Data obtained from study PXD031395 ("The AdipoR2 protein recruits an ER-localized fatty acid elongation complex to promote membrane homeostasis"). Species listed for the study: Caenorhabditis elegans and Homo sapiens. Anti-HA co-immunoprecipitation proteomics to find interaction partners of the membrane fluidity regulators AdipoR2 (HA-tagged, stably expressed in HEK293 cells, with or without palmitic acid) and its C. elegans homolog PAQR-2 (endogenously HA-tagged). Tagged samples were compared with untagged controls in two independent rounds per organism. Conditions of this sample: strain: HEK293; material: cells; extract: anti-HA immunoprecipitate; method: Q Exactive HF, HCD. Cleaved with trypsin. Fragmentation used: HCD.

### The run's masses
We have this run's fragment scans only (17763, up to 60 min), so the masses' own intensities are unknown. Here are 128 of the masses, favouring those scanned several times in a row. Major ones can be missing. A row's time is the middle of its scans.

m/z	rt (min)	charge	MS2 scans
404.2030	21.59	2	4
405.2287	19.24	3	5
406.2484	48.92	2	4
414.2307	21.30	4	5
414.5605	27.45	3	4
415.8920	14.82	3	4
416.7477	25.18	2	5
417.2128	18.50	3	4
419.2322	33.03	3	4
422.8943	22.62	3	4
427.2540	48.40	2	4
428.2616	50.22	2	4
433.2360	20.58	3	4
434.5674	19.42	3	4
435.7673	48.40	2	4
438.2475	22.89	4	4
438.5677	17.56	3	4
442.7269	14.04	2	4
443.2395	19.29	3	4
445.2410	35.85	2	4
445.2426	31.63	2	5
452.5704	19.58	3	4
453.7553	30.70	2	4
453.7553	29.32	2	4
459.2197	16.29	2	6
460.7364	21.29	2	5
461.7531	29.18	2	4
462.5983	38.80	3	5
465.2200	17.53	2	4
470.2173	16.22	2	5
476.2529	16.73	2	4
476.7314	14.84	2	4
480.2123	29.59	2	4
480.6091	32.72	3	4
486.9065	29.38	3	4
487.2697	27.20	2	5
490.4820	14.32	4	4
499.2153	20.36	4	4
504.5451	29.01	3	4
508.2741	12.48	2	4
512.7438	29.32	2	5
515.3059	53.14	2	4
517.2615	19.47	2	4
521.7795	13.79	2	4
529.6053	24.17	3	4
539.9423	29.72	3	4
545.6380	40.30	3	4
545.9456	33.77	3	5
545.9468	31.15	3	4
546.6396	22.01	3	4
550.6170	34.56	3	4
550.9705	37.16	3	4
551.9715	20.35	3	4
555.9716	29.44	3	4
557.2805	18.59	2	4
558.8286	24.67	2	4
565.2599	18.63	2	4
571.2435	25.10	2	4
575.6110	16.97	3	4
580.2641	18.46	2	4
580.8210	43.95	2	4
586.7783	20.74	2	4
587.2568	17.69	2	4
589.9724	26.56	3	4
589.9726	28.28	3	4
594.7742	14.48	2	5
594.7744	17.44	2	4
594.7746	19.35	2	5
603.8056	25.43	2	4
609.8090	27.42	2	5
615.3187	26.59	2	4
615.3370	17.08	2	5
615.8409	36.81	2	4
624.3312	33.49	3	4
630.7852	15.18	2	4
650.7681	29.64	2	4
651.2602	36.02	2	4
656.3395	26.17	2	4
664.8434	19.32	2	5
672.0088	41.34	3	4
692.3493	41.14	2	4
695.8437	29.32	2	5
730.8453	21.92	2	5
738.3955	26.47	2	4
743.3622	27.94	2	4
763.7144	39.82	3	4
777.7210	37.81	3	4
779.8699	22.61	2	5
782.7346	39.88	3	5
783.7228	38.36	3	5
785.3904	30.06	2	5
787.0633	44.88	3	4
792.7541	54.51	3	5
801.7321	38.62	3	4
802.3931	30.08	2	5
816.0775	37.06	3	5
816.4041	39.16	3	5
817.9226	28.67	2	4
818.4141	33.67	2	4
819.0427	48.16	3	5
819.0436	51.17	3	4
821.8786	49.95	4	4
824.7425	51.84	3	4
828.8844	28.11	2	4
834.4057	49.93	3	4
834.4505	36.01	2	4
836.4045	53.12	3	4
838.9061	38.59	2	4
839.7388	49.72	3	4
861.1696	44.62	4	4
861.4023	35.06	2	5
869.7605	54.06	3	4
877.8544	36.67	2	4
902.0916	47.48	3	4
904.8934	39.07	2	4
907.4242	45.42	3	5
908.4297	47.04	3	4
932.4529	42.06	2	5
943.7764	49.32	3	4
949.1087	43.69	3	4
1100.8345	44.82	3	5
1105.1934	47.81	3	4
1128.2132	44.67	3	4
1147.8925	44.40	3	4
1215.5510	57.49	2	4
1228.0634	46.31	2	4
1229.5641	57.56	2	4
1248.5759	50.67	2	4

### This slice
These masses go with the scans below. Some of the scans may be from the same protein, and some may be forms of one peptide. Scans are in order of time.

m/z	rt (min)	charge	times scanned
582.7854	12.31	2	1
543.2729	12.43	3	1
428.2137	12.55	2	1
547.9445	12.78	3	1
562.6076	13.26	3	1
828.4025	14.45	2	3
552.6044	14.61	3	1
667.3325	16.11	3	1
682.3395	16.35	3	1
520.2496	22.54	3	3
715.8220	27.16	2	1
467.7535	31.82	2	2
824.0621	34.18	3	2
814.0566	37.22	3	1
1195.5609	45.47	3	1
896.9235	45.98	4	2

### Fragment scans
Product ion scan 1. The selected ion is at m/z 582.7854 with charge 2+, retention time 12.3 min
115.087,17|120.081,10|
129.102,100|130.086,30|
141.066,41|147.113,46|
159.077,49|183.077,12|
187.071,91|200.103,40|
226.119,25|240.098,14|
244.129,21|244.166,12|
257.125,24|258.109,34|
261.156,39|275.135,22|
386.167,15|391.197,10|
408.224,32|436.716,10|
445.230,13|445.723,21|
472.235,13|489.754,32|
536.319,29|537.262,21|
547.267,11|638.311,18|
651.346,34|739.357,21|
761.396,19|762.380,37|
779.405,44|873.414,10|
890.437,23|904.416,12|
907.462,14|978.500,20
ID: ADAQQN[Deamidated]KFNK (confidence 99%)
Protein: Immunoglobulin G-binding protein A (spa, P38507, Staphylococcus aureus), a common contaminant
Peak assignments: y1 147.11, y2 261.16, y3 408.22, y4 536.32, y5 651.35, y6 779.41, y7 907.46, y8 978.50, y8++ 489.75, y9++ 547.27, b2 187.07, b3 258.11, b4 386.17, b8 904.42, y1-H2O 129.10, y1-NH3 130.09, y2-NH3 244.13, y3-NH3 391.20, y6-NH3 762.38, y7-NH3 890.44, y7-NH3++ 445.72, b3-H2O 240.10, a2 159.08, internal-AQ 200.10, internal-QQ 257.13, F immonium 120.08

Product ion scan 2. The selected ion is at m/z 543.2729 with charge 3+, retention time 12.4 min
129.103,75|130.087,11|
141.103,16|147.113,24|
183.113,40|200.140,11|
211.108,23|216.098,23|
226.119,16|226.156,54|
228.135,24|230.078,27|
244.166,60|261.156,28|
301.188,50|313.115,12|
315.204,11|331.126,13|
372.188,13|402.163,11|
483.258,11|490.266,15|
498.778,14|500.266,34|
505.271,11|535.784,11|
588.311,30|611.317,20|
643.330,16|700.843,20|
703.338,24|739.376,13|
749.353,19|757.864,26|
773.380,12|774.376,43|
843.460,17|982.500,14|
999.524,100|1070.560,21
ID: LNDSQAPKADAQQNK (confidence 99%)
Protein: Immunoglobulin G-binding protein A (spa, P38507, Staphylococcus aureus), a common contaminant
Peak assignments: y1 147.11, y2 261.16, y5 588.31, y6 703.34, y7 774.38, y9 999.52, y9++ 500.27, y10 1070.56, y10++ 535.78, y12++ 643.33, y13++ 700.84, y14++ 757.86, b2 228.14, y1-H2O 129.10, y1-NH3 130.09, y3-NH3 372.19, y9-NH3 982.50, y14-NH3++ 749.35, b2-NH3 211.11, a2 200.14, internal-SQ 216.10, internal-PK 226.16, internal-ND 230.08, internal-DSQ-H2O 313.12, internal-DSQ 331.13, internal-DSQA 402.16, internal-PKADA 483.26, internal-PKADAQ 611.32

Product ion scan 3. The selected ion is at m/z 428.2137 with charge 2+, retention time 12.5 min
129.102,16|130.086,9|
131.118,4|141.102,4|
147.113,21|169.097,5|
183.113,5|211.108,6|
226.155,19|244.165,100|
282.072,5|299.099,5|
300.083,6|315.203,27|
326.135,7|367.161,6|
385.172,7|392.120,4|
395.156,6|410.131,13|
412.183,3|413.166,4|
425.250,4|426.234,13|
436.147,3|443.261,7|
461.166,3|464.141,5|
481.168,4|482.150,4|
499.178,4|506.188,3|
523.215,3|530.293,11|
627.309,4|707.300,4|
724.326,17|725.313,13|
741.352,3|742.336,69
ID: LN[Ammonia-loss]DSQAPK (confidence 75%); alternatively something else (confidence 25%)
Protein: Immunoglobulin G-binding protein A (spa, P38507, Staphylococcus aureus), a common contaminant, if the peptide is right
Peak assignments: y1 147.11, y2 244.17, y3 315.20, y4 443.26, y5 530.29, y7 742.34, b2 211.11, b3 326.14, b4 413.17, y1-H2O 129.10, y1-NH3 130.09, y2-H2O 226.16, y4-H2O 425.25, y4-NH3 426.23, y6-H2O 627.31, y7-H2O 724.33, y7-NH3 725.31, b4-H2O 395.16, b5-H2O 523.22, a2 183.11, a4 385.17, internal-AP-CO 141.10, internal-AP 169.10, internal-N[Ammonia-loss]DS-H2O 282.07, internal-N[Ammonia-loss]DS 300.08

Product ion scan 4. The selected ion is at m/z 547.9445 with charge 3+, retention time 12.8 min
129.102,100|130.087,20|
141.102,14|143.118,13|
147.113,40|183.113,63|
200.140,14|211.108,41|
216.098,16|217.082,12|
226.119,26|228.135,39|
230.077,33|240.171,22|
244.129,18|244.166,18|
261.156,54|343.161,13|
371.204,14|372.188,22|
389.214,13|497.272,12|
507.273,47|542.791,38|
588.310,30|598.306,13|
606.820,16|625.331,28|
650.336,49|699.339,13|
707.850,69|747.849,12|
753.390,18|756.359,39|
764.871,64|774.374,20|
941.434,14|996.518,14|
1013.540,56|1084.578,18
Against scan 2, the neutral mass is about 14.01 Da heavier. Recurring here: scan 2's b2, y1, y2, y5 and y7. Moved by the same mass, divided by the ion's charge: scan 2's y9 to 1013.54, y9++ to 507.27, y10 to 1084.58, y10++ to 542.79, y12++ to 650.34.
ID: LNDSQAPK[Methyl]ADAQQNK (confidence 80%); alternatively LNDSQAPKAD[Methyl]AQQNK (confidence 5%)
Positional isomers that this scan does not fully resolve.
Protein: Immunoglobulin G-binding protein A (spa, P38507, Staphylococcus aureus), a common contaminant
Peak assignments (top candidate): y1 147.11, y2 261.16, y3 389.21, y5 588.31, y7 774.37, y9 1013.54, y9++ 507.27, y10 1084.58, y10++ 542.79, y11++ 606.82, y12++ 650.34, y13++ 707.85, y14++ 764.87, b2 228.14, b3 343.16, y1-H2O 129.10, y1-NH3 130.09, y2-NH3 244.13, y3-H2O 371.20, y3-NH3 372.19, y7-H2O 756.36, y9-NH3 996.52, y11-NH3++ 598.31, y13-NH3++ 699.34, b2-NH3 211.11, a2 200.14, internal-SQ 216.10, internal-ND 230.08, internal-PK[Methyl] 240.17, internal-PK[Methyl]ADA 497.27, internal-PK[Methyl]ADAQ 625.33

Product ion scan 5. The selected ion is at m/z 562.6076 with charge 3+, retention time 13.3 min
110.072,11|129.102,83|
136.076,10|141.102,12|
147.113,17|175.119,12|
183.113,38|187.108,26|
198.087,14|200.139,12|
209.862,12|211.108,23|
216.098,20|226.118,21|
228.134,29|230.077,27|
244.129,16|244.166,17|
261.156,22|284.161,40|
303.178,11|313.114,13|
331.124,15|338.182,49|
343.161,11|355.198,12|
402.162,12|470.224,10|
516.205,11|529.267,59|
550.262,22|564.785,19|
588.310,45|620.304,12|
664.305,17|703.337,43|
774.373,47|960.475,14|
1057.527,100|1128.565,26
Against scan 2, the neutral mass is about 58.00 Da heavier. The peaks in common include that scan's b2, y1, y2, y5, y6 and y7. Shifted by that mass, divided by the ion's charge: scan 2's y9 to 1057.53, y9++ to 529.27, y10 to 1128.57, y10++ to 564.79.
ID: LNDSQAPK[Carboxymethyl]ADAQQNK (confidence 75%); alternatively something else (confidence 25%)
Protein: Immunoglobulin G-binding protein A (spa, P38507, Staphylococcus aureus), a common contaminant, if the peptide is right
Peak assignments: y1 147.11, y2 261.16, y5 588.31, y6 703.34, y7 774.37, y8 960.48, y9 1057.53, y9++ 529.27, y10 1128.57, y10++ 564.79, b2 228.13, b3 343.16, y1-H2O 129.10, y2-NH3 244.13, y11-NH3++ 620.30, b2-NH3 211.11, a2 200.14, internal-SQ-H2O 198.09, internal-SQ 216.10, internal-ND 230.08, internal-PK[Carboxymethyl] 284.16, internal-DSQ-H2O 313.11, internal-DSQ 331.12, internal-APK[Carboxymethyl] 355.20, internal-DSQA 402.16, internal-PK[Carboxymethyl]AD 470.22

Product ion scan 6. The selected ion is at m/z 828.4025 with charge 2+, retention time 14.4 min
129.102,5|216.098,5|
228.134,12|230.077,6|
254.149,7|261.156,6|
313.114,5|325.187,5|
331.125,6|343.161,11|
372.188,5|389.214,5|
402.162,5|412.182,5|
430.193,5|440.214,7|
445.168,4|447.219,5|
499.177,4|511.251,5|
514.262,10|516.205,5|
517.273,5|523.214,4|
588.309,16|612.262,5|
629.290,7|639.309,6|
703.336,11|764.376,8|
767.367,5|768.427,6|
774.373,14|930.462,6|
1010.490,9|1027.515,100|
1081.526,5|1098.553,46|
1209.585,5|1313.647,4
Compared with scan 2, this peptide measures about 27.99 Da heavier. Shared peaks include that scan's b2, y2, y5, y6 and y7. Shifted by that mass, divided by the ion's charge: scan 2's y9 to 1027.52, y9++ to 514.26, y10 to 1098.55.
ID: LNDSQAPK[Formyl]ADAQQNK (confidence 90%)
Protein: Immunoglobulin G-binding protein A (spa, P38507, Staphylococcus aureus), a common contaminant
Peak assignments: y2 261.16, y3 389.21, y4 517.27, y5 588.31, y6 703.34, y7 774.37, y8 930.46, y9 1027.52, y9++ 514.26, y10 1098.55, y12 1313.65, b2 228.13, b3 343.16, b4 430.19, b6 629.29, y1-H2O 129.10, y3-NH3 372.19, y9-NH3 1010.49, y10-NH3 1081.53, y11-NH3 1209.59, b4-H2O 412.18, b6-NH3 612.26, internal-SQ 216.10, internal-ND 230.08, internal-PK[Formyl] 254.15, internal-DSQ-H2O 313.11, internal-APK[Formyl] 325.19, internal-DSQ 331.13, internal-DSQA 402.16, internal-PK[Formyl]AD 440.21, internal-NDSQ 445.17, internal-PK[Formyl]ADA 511.25, internal-PK[Formyl]ADAQ 639.31

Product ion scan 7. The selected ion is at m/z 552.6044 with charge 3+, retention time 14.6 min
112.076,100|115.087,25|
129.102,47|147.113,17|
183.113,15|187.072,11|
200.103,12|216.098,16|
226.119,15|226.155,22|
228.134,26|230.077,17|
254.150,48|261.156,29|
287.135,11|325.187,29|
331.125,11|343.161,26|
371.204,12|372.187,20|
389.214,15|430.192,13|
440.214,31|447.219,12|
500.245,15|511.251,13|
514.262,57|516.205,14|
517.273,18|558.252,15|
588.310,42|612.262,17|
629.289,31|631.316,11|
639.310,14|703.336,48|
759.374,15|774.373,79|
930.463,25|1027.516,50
Same neutral mass as scan 6, in a different charge state and at about the same time. Shared peaks include that scan's y3, y4, y5, y6, y7, y8, y9 and y9++.
ID: LNDSQAPK[Formyl]ADAQQNK (confidence 90%)
Protein: Immunoglobulin G-binding protein A (spa, P38507, Staphylococcus aureus), a common contaminant
Peak assignments: y1 147.11, y2 261.16, y3 389.21, y4 517.27, y5 588.31, y6 703.34, y7 774.37, y8 930.46, y9 1027.52, y9++ 514.26, b2 228.13, b3 343.16, b4 430.19, b5 558.25, b6 629.29, y1-H2O 129.10, y3-H2O 371.20, y3-NH3 372.19, y4-NH3 500.25, b6-NH3 612.26, internal-AD 187.07, internal-QA 200.10, internal-SQ 216.10, internal-PK[Formyl]-CO 226.16, internal-ND 230.08, internal-PK[Formyl] 254.15, internal-SQA 287.14, internal-APK[Formyl] 325.19, internal-DSQ 331.13, internal-PK[Formyl]AD 440.21, internal-PK[Formyl]ADA 511.25, internal-PK[Formyl]ADAQ 639.31

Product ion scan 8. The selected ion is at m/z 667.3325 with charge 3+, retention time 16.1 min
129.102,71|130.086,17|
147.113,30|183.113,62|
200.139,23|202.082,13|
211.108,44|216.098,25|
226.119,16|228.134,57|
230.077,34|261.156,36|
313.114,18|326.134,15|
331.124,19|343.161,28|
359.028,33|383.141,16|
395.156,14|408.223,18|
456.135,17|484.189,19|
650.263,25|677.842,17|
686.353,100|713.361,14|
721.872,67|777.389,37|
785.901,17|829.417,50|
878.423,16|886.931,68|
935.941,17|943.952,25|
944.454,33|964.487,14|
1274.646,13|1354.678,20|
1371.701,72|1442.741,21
ID: LNDSQAPKADAQQN[Ammonia-loss]KFNK (confidence 35%); alternatively LNDSQAPKADAQQ[Ammonia-loss]NKFNK (confidence 20%); alternatively LNDSQAPKADAQ[Ammonia-loss]QNKFNK (confidence 15%); alternatively something else (confidence 30%)
Positional isomers that this scan does not fully resolve.
Protein: Immunoglobulin G-binding protein A (spa, P38507, Staphylococcus aureus), a common contaminant, if the peptide is right
Peak assignments (top candidate): y1 147.11, y2 261.16, y3 408.22, y11 1274.65, y12 1371.70, y12++ 686.35, y13 1442.74, y13++ 721.87, y14++ 785.90, y15++ 829.42, y16++ 886.93, y17++ 943.95, b2 228.13, b3 343.16, y1-H2O 129.10, y1-NH3 130.09, y12-NH3 1354.68, y12-NH3++ 677.84, y13-NH3++ 713.36, y14-NH3++ 777.39, y16-NH3++ 878.42, b2-NH3 211.11, b3-NH3 326.13, a2 200.14, internal-ND-CO 202.08, internal-SQ 216.10, internal-N[Ammonia-loss]K 226.12, internal-ND 230.08, internal-DSQ-H2O 313.11, internal-DSQ 331.12, y17++ M+1 944.45

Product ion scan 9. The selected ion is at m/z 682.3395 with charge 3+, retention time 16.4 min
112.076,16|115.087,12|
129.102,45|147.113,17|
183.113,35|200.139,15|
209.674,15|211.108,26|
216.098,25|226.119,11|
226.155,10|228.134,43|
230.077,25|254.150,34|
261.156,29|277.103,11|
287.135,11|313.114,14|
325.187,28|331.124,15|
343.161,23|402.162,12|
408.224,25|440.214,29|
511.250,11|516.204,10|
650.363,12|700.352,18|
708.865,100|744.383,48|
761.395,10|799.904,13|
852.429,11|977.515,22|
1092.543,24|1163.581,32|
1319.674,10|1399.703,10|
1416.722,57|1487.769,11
Relative to scan 7, this peptide measures about 389.21 Da heavier. The peaks in common include scan 7's b2, b3, y1 and y2. Shifted by that mass: that scan's y5 to 977.52 (y8 here), y6 to 1092.54 (y9 here), y7 to 1163.58 (y10 here), y8 to 1319.67 (y11 here), y9 to 1416.72 (y12 here).
ID: LNDSQAPK[Formyl]ADAQQNKFNK (confidence 90%)
Protein: Immunoglobulin G-binding protein A (spa, P38507, Staphylococcus aureus), a common contaminant
Peak assignments: y1 147.11, y2 261.16, y3 408.22, y5 650.36, y8 977.52, y9 1092.54, y10 1163.58, y11 1319.67, y12 1416.72, y12++ 708.87, y13 1487.77, y13++ 744.38, b2 228.13, b3 343.16, y1-H2O 129.10, y6-NH3 761.40, y12-NH3 1399.70, y12-NH3++ 700.35, y14-NH3++ 799.90, b2-NH3 211.11, a2 200.14, internal-SQ 216.10, internal-PK[Formyl]-CO 226.16, internal-ND 230.08, internal-PK[Formyl] 254.15, internal-SQA 287.14, internal-DSQ-H2O 313.11, internal-APK[Formyl] 325.19, internal-DSQ 331.12, internal-DSQA 402.16, internal-PK[Formyl]AD 440.21, internal-PK[Formyl]ADA 511.25

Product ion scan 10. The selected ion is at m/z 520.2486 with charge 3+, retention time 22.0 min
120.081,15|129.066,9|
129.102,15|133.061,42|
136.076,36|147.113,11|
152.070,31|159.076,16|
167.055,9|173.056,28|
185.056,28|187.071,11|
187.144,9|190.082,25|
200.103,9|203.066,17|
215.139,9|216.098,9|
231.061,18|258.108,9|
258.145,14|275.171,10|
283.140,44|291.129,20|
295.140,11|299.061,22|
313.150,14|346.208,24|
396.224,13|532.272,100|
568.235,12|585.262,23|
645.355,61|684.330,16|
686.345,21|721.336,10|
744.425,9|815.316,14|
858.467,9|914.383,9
ID: DDPSQSANVLGEAQK (confidence 99%)
Protein: Immunoglobulin G-binding protein A (spa, P38507, Staphylococcus aureus), a common contaminant
Peak assignments: y1 147.11, y2 275.17, y3 346.21, y5 532.27, y6 645.36, y7 744.43, y8 858.47, b2 231.06, b8 815.32, b9 914.38, y1-H2O 129.10, y2-NH3 258.15, a2 203.07, internal-GEA 258.11, internal-PSQ-H2O 295.14, internal-PSQ 313.15, internal-PSQSAN 585.26

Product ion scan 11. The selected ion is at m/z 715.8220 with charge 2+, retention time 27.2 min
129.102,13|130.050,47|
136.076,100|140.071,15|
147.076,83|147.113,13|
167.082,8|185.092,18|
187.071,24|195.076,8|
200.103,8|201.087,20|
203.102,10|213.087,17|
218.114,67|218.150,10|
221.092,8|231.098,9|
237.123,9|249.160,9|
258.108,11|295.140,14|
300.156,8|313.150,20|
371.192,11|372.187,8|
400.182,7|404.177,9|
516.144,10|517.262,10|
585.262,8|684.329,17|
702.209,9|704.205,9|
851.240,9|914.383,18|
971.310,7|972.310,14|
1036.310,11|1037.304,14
Relative to scan 10, this peptide measures about 128.09 Da lighter. The peaks in common include that scan's b9. Moved by the same mass: scan 10's y2 to 147.08 (y1 here), y3 to 218.11 (y2 here), y5 to 404.18 (y4 here), y6 to 517.26 (y5 here).
ID: DDPSQSANVLGEAQ (confidence 85%); alternatively something else (confidence 15%)
Protein: Immunoglobulin G-binding protein A (spa, P38507, Staphylococcus aureus), a common contaminant
Peak assignments: y1 147.08, y2 218.11, y4 404.18, y5 517.26, b9 914.38, y1-NH3 130.05, y2-H2O 200.10, y2-NH3 201.09, internal-GEA 258.11, internal-PSQ-H2O 295.14, internal-LGE 300.16, internal-PSQ 313.15, internal-LGEA 371.19, internal-SANV 372.19, internal-PSQS 400.18, internal-PSQSAN 585.26

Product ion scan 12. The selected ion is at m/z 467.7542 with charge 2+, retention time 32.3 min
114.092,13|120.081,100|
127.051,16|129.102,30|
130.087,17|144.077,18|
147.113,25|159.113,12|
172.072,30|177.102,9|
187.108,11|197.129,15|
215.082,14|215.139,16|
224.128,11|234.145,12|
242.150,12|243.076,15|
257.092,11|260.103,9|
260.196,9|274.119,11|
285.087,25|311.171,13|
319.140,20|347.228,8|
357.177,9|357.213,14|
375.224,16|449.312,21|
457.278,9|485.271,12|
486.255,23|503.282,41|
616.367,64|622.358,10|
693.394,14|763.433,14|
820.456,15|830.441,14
ID: NGFIQS[Formyl]LK (confidence 90%)
Protein: Immunoglobulin G-binding protein A (spa, P38507, Staphylococcus aureus), a common contaminant
Peak assignments: y1 147.11, y2 260.20, y3 375.22, y4 503.28, y5 616.37, y6 763.43, y7 820.46, b2 172.07, b3 319.14, y1-H2O 129.10, y1-NH3 130.09, y3-H2O 357.21, y4-H2O 485.27, y4-NH3 486.26, a2 144.08, internal-IQ 242.15, internal-IQS[Formyl] 357.18, F immonium 120.08

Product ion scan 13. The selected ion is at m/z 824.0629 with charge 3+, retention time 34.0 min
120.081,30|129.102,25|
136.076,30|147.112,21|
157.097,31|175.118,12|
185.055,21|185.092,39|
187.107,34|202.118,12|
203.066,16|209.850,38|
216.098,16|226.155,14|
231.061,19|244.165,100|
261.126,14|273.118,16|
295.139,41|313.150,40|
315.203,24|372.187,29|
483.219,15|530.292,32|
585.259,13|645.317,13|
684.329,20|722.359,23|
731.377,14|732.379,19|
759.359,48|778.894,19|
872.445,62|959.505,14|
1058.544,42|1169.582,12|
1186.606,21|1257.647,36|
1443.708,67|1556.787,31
Relative to scan 10, the neutral mass is about 911.44 Da heavier. Shared peaks include that scan's b2 and y1. Moved by the same mass: scan 10's y2 to 1186.61 (y10 here), y3 to 1257.65 (y11 here), y5 to 1443.71 (y13 here), y6 to 1556.79 (y14 here).
ID: DDPSQSANVLGEAQK[Carboxymethyl]LNDSQAPK (confidence 75%); alternatively something else (confidence 25%)
Protein: Immunoglobulin G-binding protein A (spa, P38507, Staphylococcus aureus), a common contaminant, if the peptide is right
Peak assignments: y1 147.11, y2 244.17, y3 315.20, y5 530.29, y6 645.32, y7 759.36, y8 872.45, y9 1058.54, y10 1186.61, y11 1257.65, y13 1443.71, y13++ 722.36, y14 1556.79, y14++ 778.89, b2 231.06, y1-H2O 129.10, y2-H2O 226.16, y10-NH3 1169.58, a2 203.07, internal-PS-CO 157.10, internal-PS 185.09, internal-SQ 216.10, internal-SAN 273.12, internal-PSQ-H2O 295.14, internal-PSQ 313.15, internal-SANV 372.19, internal-PSQSAN 585.26

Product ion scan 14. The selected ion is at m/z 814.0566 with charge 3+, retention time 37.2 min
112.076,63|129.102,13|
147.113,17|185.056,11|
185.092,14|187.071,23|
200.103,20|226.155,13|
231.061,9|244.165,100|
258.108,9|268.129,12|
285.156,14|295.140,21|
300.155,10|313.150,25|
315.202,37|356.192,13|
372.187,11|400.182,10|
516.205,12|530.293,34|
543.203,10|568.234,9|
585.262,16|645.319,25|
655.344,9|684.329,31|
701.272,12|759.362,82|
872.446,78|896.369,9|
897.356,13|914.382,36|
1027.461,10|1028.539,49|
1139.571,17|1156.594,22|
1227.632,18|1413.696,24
Relative to scan 10, this peptide measures about 881.42 Da heavier. Recurring here: that scan's b2, b9 and y1. Moved by the same mass: scan 10's y2 to 1156.59 (y10 here), y3 to 1227.63 (y11 here), y5 to 1413.70 (y13 here).
ID: DDPSQSANVLGEAQK[Formyl]LNDSQAPK (confidence 90%)
Protein: Immunoglobulin G-binding protein A (spa, P38507, Staphylococcus aureus), a common contaminant
Peak assignments: y1 147.11, y2 244.17, y3 315.20, y5 530.29, y6 645.32, y7 759.36, y8 872.45, y9 1028.54, y10 1156.59, y11 1227.63, y13 1413.70, b2 231.06, b5 543.20, b7 701.27, b9 914.38, b10 1027.46, y1-H2O 129.10, y2-H2O 226.16, y10-NH3 1139.57, b9-H2O 896.37, b9-NH3 897.36, internal-PS 185.09, internal-GE 187.07, internal-AQ 200.10, internal-GEA 258.11, internal-QK[Formyl] 285.16, internal-PSQ-H2O 295.14, internal-LGE 300.16, internal-PSQ 313.15, internal-AQK[Formyl] 356.19, internal-SANV 372.19, internal-PSQS 400.18, internal-PSQSAN 585.26

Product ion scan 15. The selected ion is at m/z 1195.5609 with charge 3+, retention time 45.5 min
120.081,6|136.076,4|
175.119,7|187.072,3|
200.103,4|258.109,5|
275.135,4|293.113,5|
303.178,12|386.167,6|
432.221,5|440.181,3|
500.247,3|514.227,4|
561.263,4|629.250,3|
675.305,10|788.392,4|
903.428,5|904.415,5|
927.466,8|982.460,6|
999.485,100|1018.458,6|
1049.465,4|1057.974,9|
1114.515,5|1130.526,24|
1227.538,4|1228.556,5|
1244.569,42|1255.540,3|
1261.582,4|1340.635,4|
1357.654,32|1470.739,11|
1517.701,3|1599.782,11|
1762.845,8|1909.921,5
Against scan 1, this peptide measures about 2420.10 Da heavier. The peaks in common include that scan's b2, b3, b4 and b8.
ID: ADAQQN[Deamidated]KFNKDQQSAFYEILNMPNLNEEQR (confidence 90%); alternatively ADAQQNKFN[Deamidated]KDQQSAFYEILNMPNLNEEQR (confidence 5%)
Positional isomers that this scan does not fully resolve.
Protein: Immunoglobulin G-binding protein A (spa, P38507, Staphylococcus aureus), a common contaminant
Peak assignments (top candidate): y1 175.12, y2 303.18, y3 432.22, y4 561.26, y5 675.31, y6 788.39, y8 999.49, y8++ 500.25, y9 1130.53, y10 1244.57, y11 1357.65, y12 1470.74, y13 1599.78, y14 1762.85, y15 1909.92, b2 187.07, b3 258.11, b4 386.17, b5 514.23, b6 629.25, b8 904.42, b9 1018.46, b11 1261.58, b13 1517.70, b18++ 1057.97, b19++ 1114.52, y8-NH3 982.46, y10-NH3 1227.54, y11-NH3 1340.64, b18-NH3++ 1049.47, internal-AQ 200.10, internal-YE 293.11, internal-FYE 440.18, F immonium 120.08, Y immonium 136.08

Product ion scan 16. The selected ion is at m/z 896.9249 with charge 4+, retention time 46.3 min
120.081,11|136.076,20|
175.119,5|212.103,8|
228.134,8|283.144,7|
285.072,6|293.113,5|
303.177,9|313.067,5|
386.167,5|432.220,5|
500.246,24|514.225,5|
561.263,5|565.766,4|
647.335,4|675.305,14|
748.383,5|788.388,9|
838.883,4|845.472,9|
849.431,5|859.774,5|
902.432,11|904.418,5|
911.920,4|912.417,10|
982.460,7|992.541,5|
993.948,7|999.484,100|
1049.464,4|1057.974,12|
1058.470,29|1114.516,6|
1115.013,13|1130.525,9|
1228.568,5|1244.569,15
The same neutral mass as scan 15, at another charge. The peaks in common include scan 15's y3, y4, y5, y6, y8, y8++, y9 and y10.
ID: ADAQQN[Deamidated]KFNKDQQSAFYEILNMPNLNEEQR (confidence 50%); alternatively ADAQQNKFN[Deamidated]KDQQSAFYEILNMPNLNEEQR (confidence 20%); alternatively ADAQQNKFNKDQQ[Deamidated]SAFYEILNMPNLNEEQR (confidence 10%); alternatively ADAQQNKFNKDQ[Deamidated]QSAFYEILNMPNLNEEQR (confidence 10%)
Positional isomers that this scan does not fully resolve.
Protein: Immunoglobulin G-binding protein A (spa, P38507, Staphylococcus aureus), a common contaminant
Peak assignments (top candidate): y1 175.12, y2 303.18, y3 432.22, y4 561.26, y5 675.31, y6 788.39, y7 902.43, y8 999.48, y8++ 500.25, y9 1130.53, y9++ 565.77, y10 1244.57, b4 386.17, b5 514.23, b8 904.42, b16++ 911.92, b18++ 1057.97, b19++ 1114.52, y8-NH3 982.46, b18-NH3++ 1049.46, internal-PN 212.10, internal-LN 228.13, internal-YE 293.11, F immonium 120.08, Y immonium 136.08, b18++ M+1 1058.47, b19++ M+1 1115.01

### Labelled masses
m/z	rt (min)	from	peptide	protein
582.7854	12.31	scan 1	ADAQQN[Deamidated]KFNK	spa of Staphylococcus aureus, a contaminant
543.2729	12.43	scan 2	LNDSQAPKADAQQNK	spa of Staphylococcus aureus, a contaminant
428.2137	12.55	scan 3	LN[Ammonia-loss]DSQAPK (uncertain)	spa of Staphylococcus aureus, a contaminant, if the peptide is right
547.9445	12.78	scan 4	LNDSQAPK[Methyl]ADAQQNK (site uncertain)	spa of Staphylococcus aureus, a contaminant
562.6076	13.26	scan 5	LNDSQAPK[Carboxymethyl]ADAQQNK (uncertain)	spa of Staphylococcus aureus, a contaminant, if the peptide is right
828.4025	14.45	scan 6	LNDSQAPK[Formyl]ADAQQNK	spa of Staphylococcus aureus, a contaminant
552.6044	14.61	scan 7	LNDSQAPK[Formyl]ADAQQNK	spa of Staphylococcus aureus, a contaminant
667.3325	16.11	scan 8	LNDSQAPKADAQQN[Ammonia-loss]KFNK (only a guess)	spa of Staphylococcus aureus, a contaminant, if the peptide is right
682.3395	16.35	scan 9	LNDSQAPK[Formyl]ADAQQNKFNK	spa of Staphylococcus aureus, a contaminant
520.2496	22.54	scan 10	DDPSQSANVLGEAQK	spa of Staphylococcus aureus, a contaminant
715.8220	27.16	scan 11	DDPSQSANVLGEAQ	spa of Staphylococcus aureus, a contaminant
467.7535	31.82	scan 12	NGFIQS[Formyl]LK	spa of Staphylococcus aureus, a contaminant
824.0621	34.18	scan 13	DDPSQSANVLGEAQK[Carboxymethyl]LNDSQAPK (uncertain)	spa of Staphylococcus aureus, a contaminant, if the peptide is right
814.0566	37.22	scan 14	DDPSQSANVLGEAQK[Formyl]LNDSQAPK	spa of Staphylococcus aureus, a contaminant
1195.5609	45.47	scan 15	ADAQQN[Deamidated]KFNKDQQSAFYEILNMPNLNEEQR (site uncertain)	spa of Staphylococcus aureus, a contaminant
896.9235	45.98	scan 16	ADAQQN[Deamidated]KFNKDQQSAFYEILNMPNLNEEQR (site uncertain)	spa of Staphylococcus aureus, a contaminant

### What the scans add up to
- Scans 1, 2, 4, 6, 7, 9, 10, 11, 12, 14, 15 and 16: 8 peptides of Immunoglobulin G-binding protein A (spa, P38507, Staphylococcus aureus), a common contaminant. These scans cover residues 62-122 of its 508 residues. Scans 3, 5, 8 and 13 may belong here too.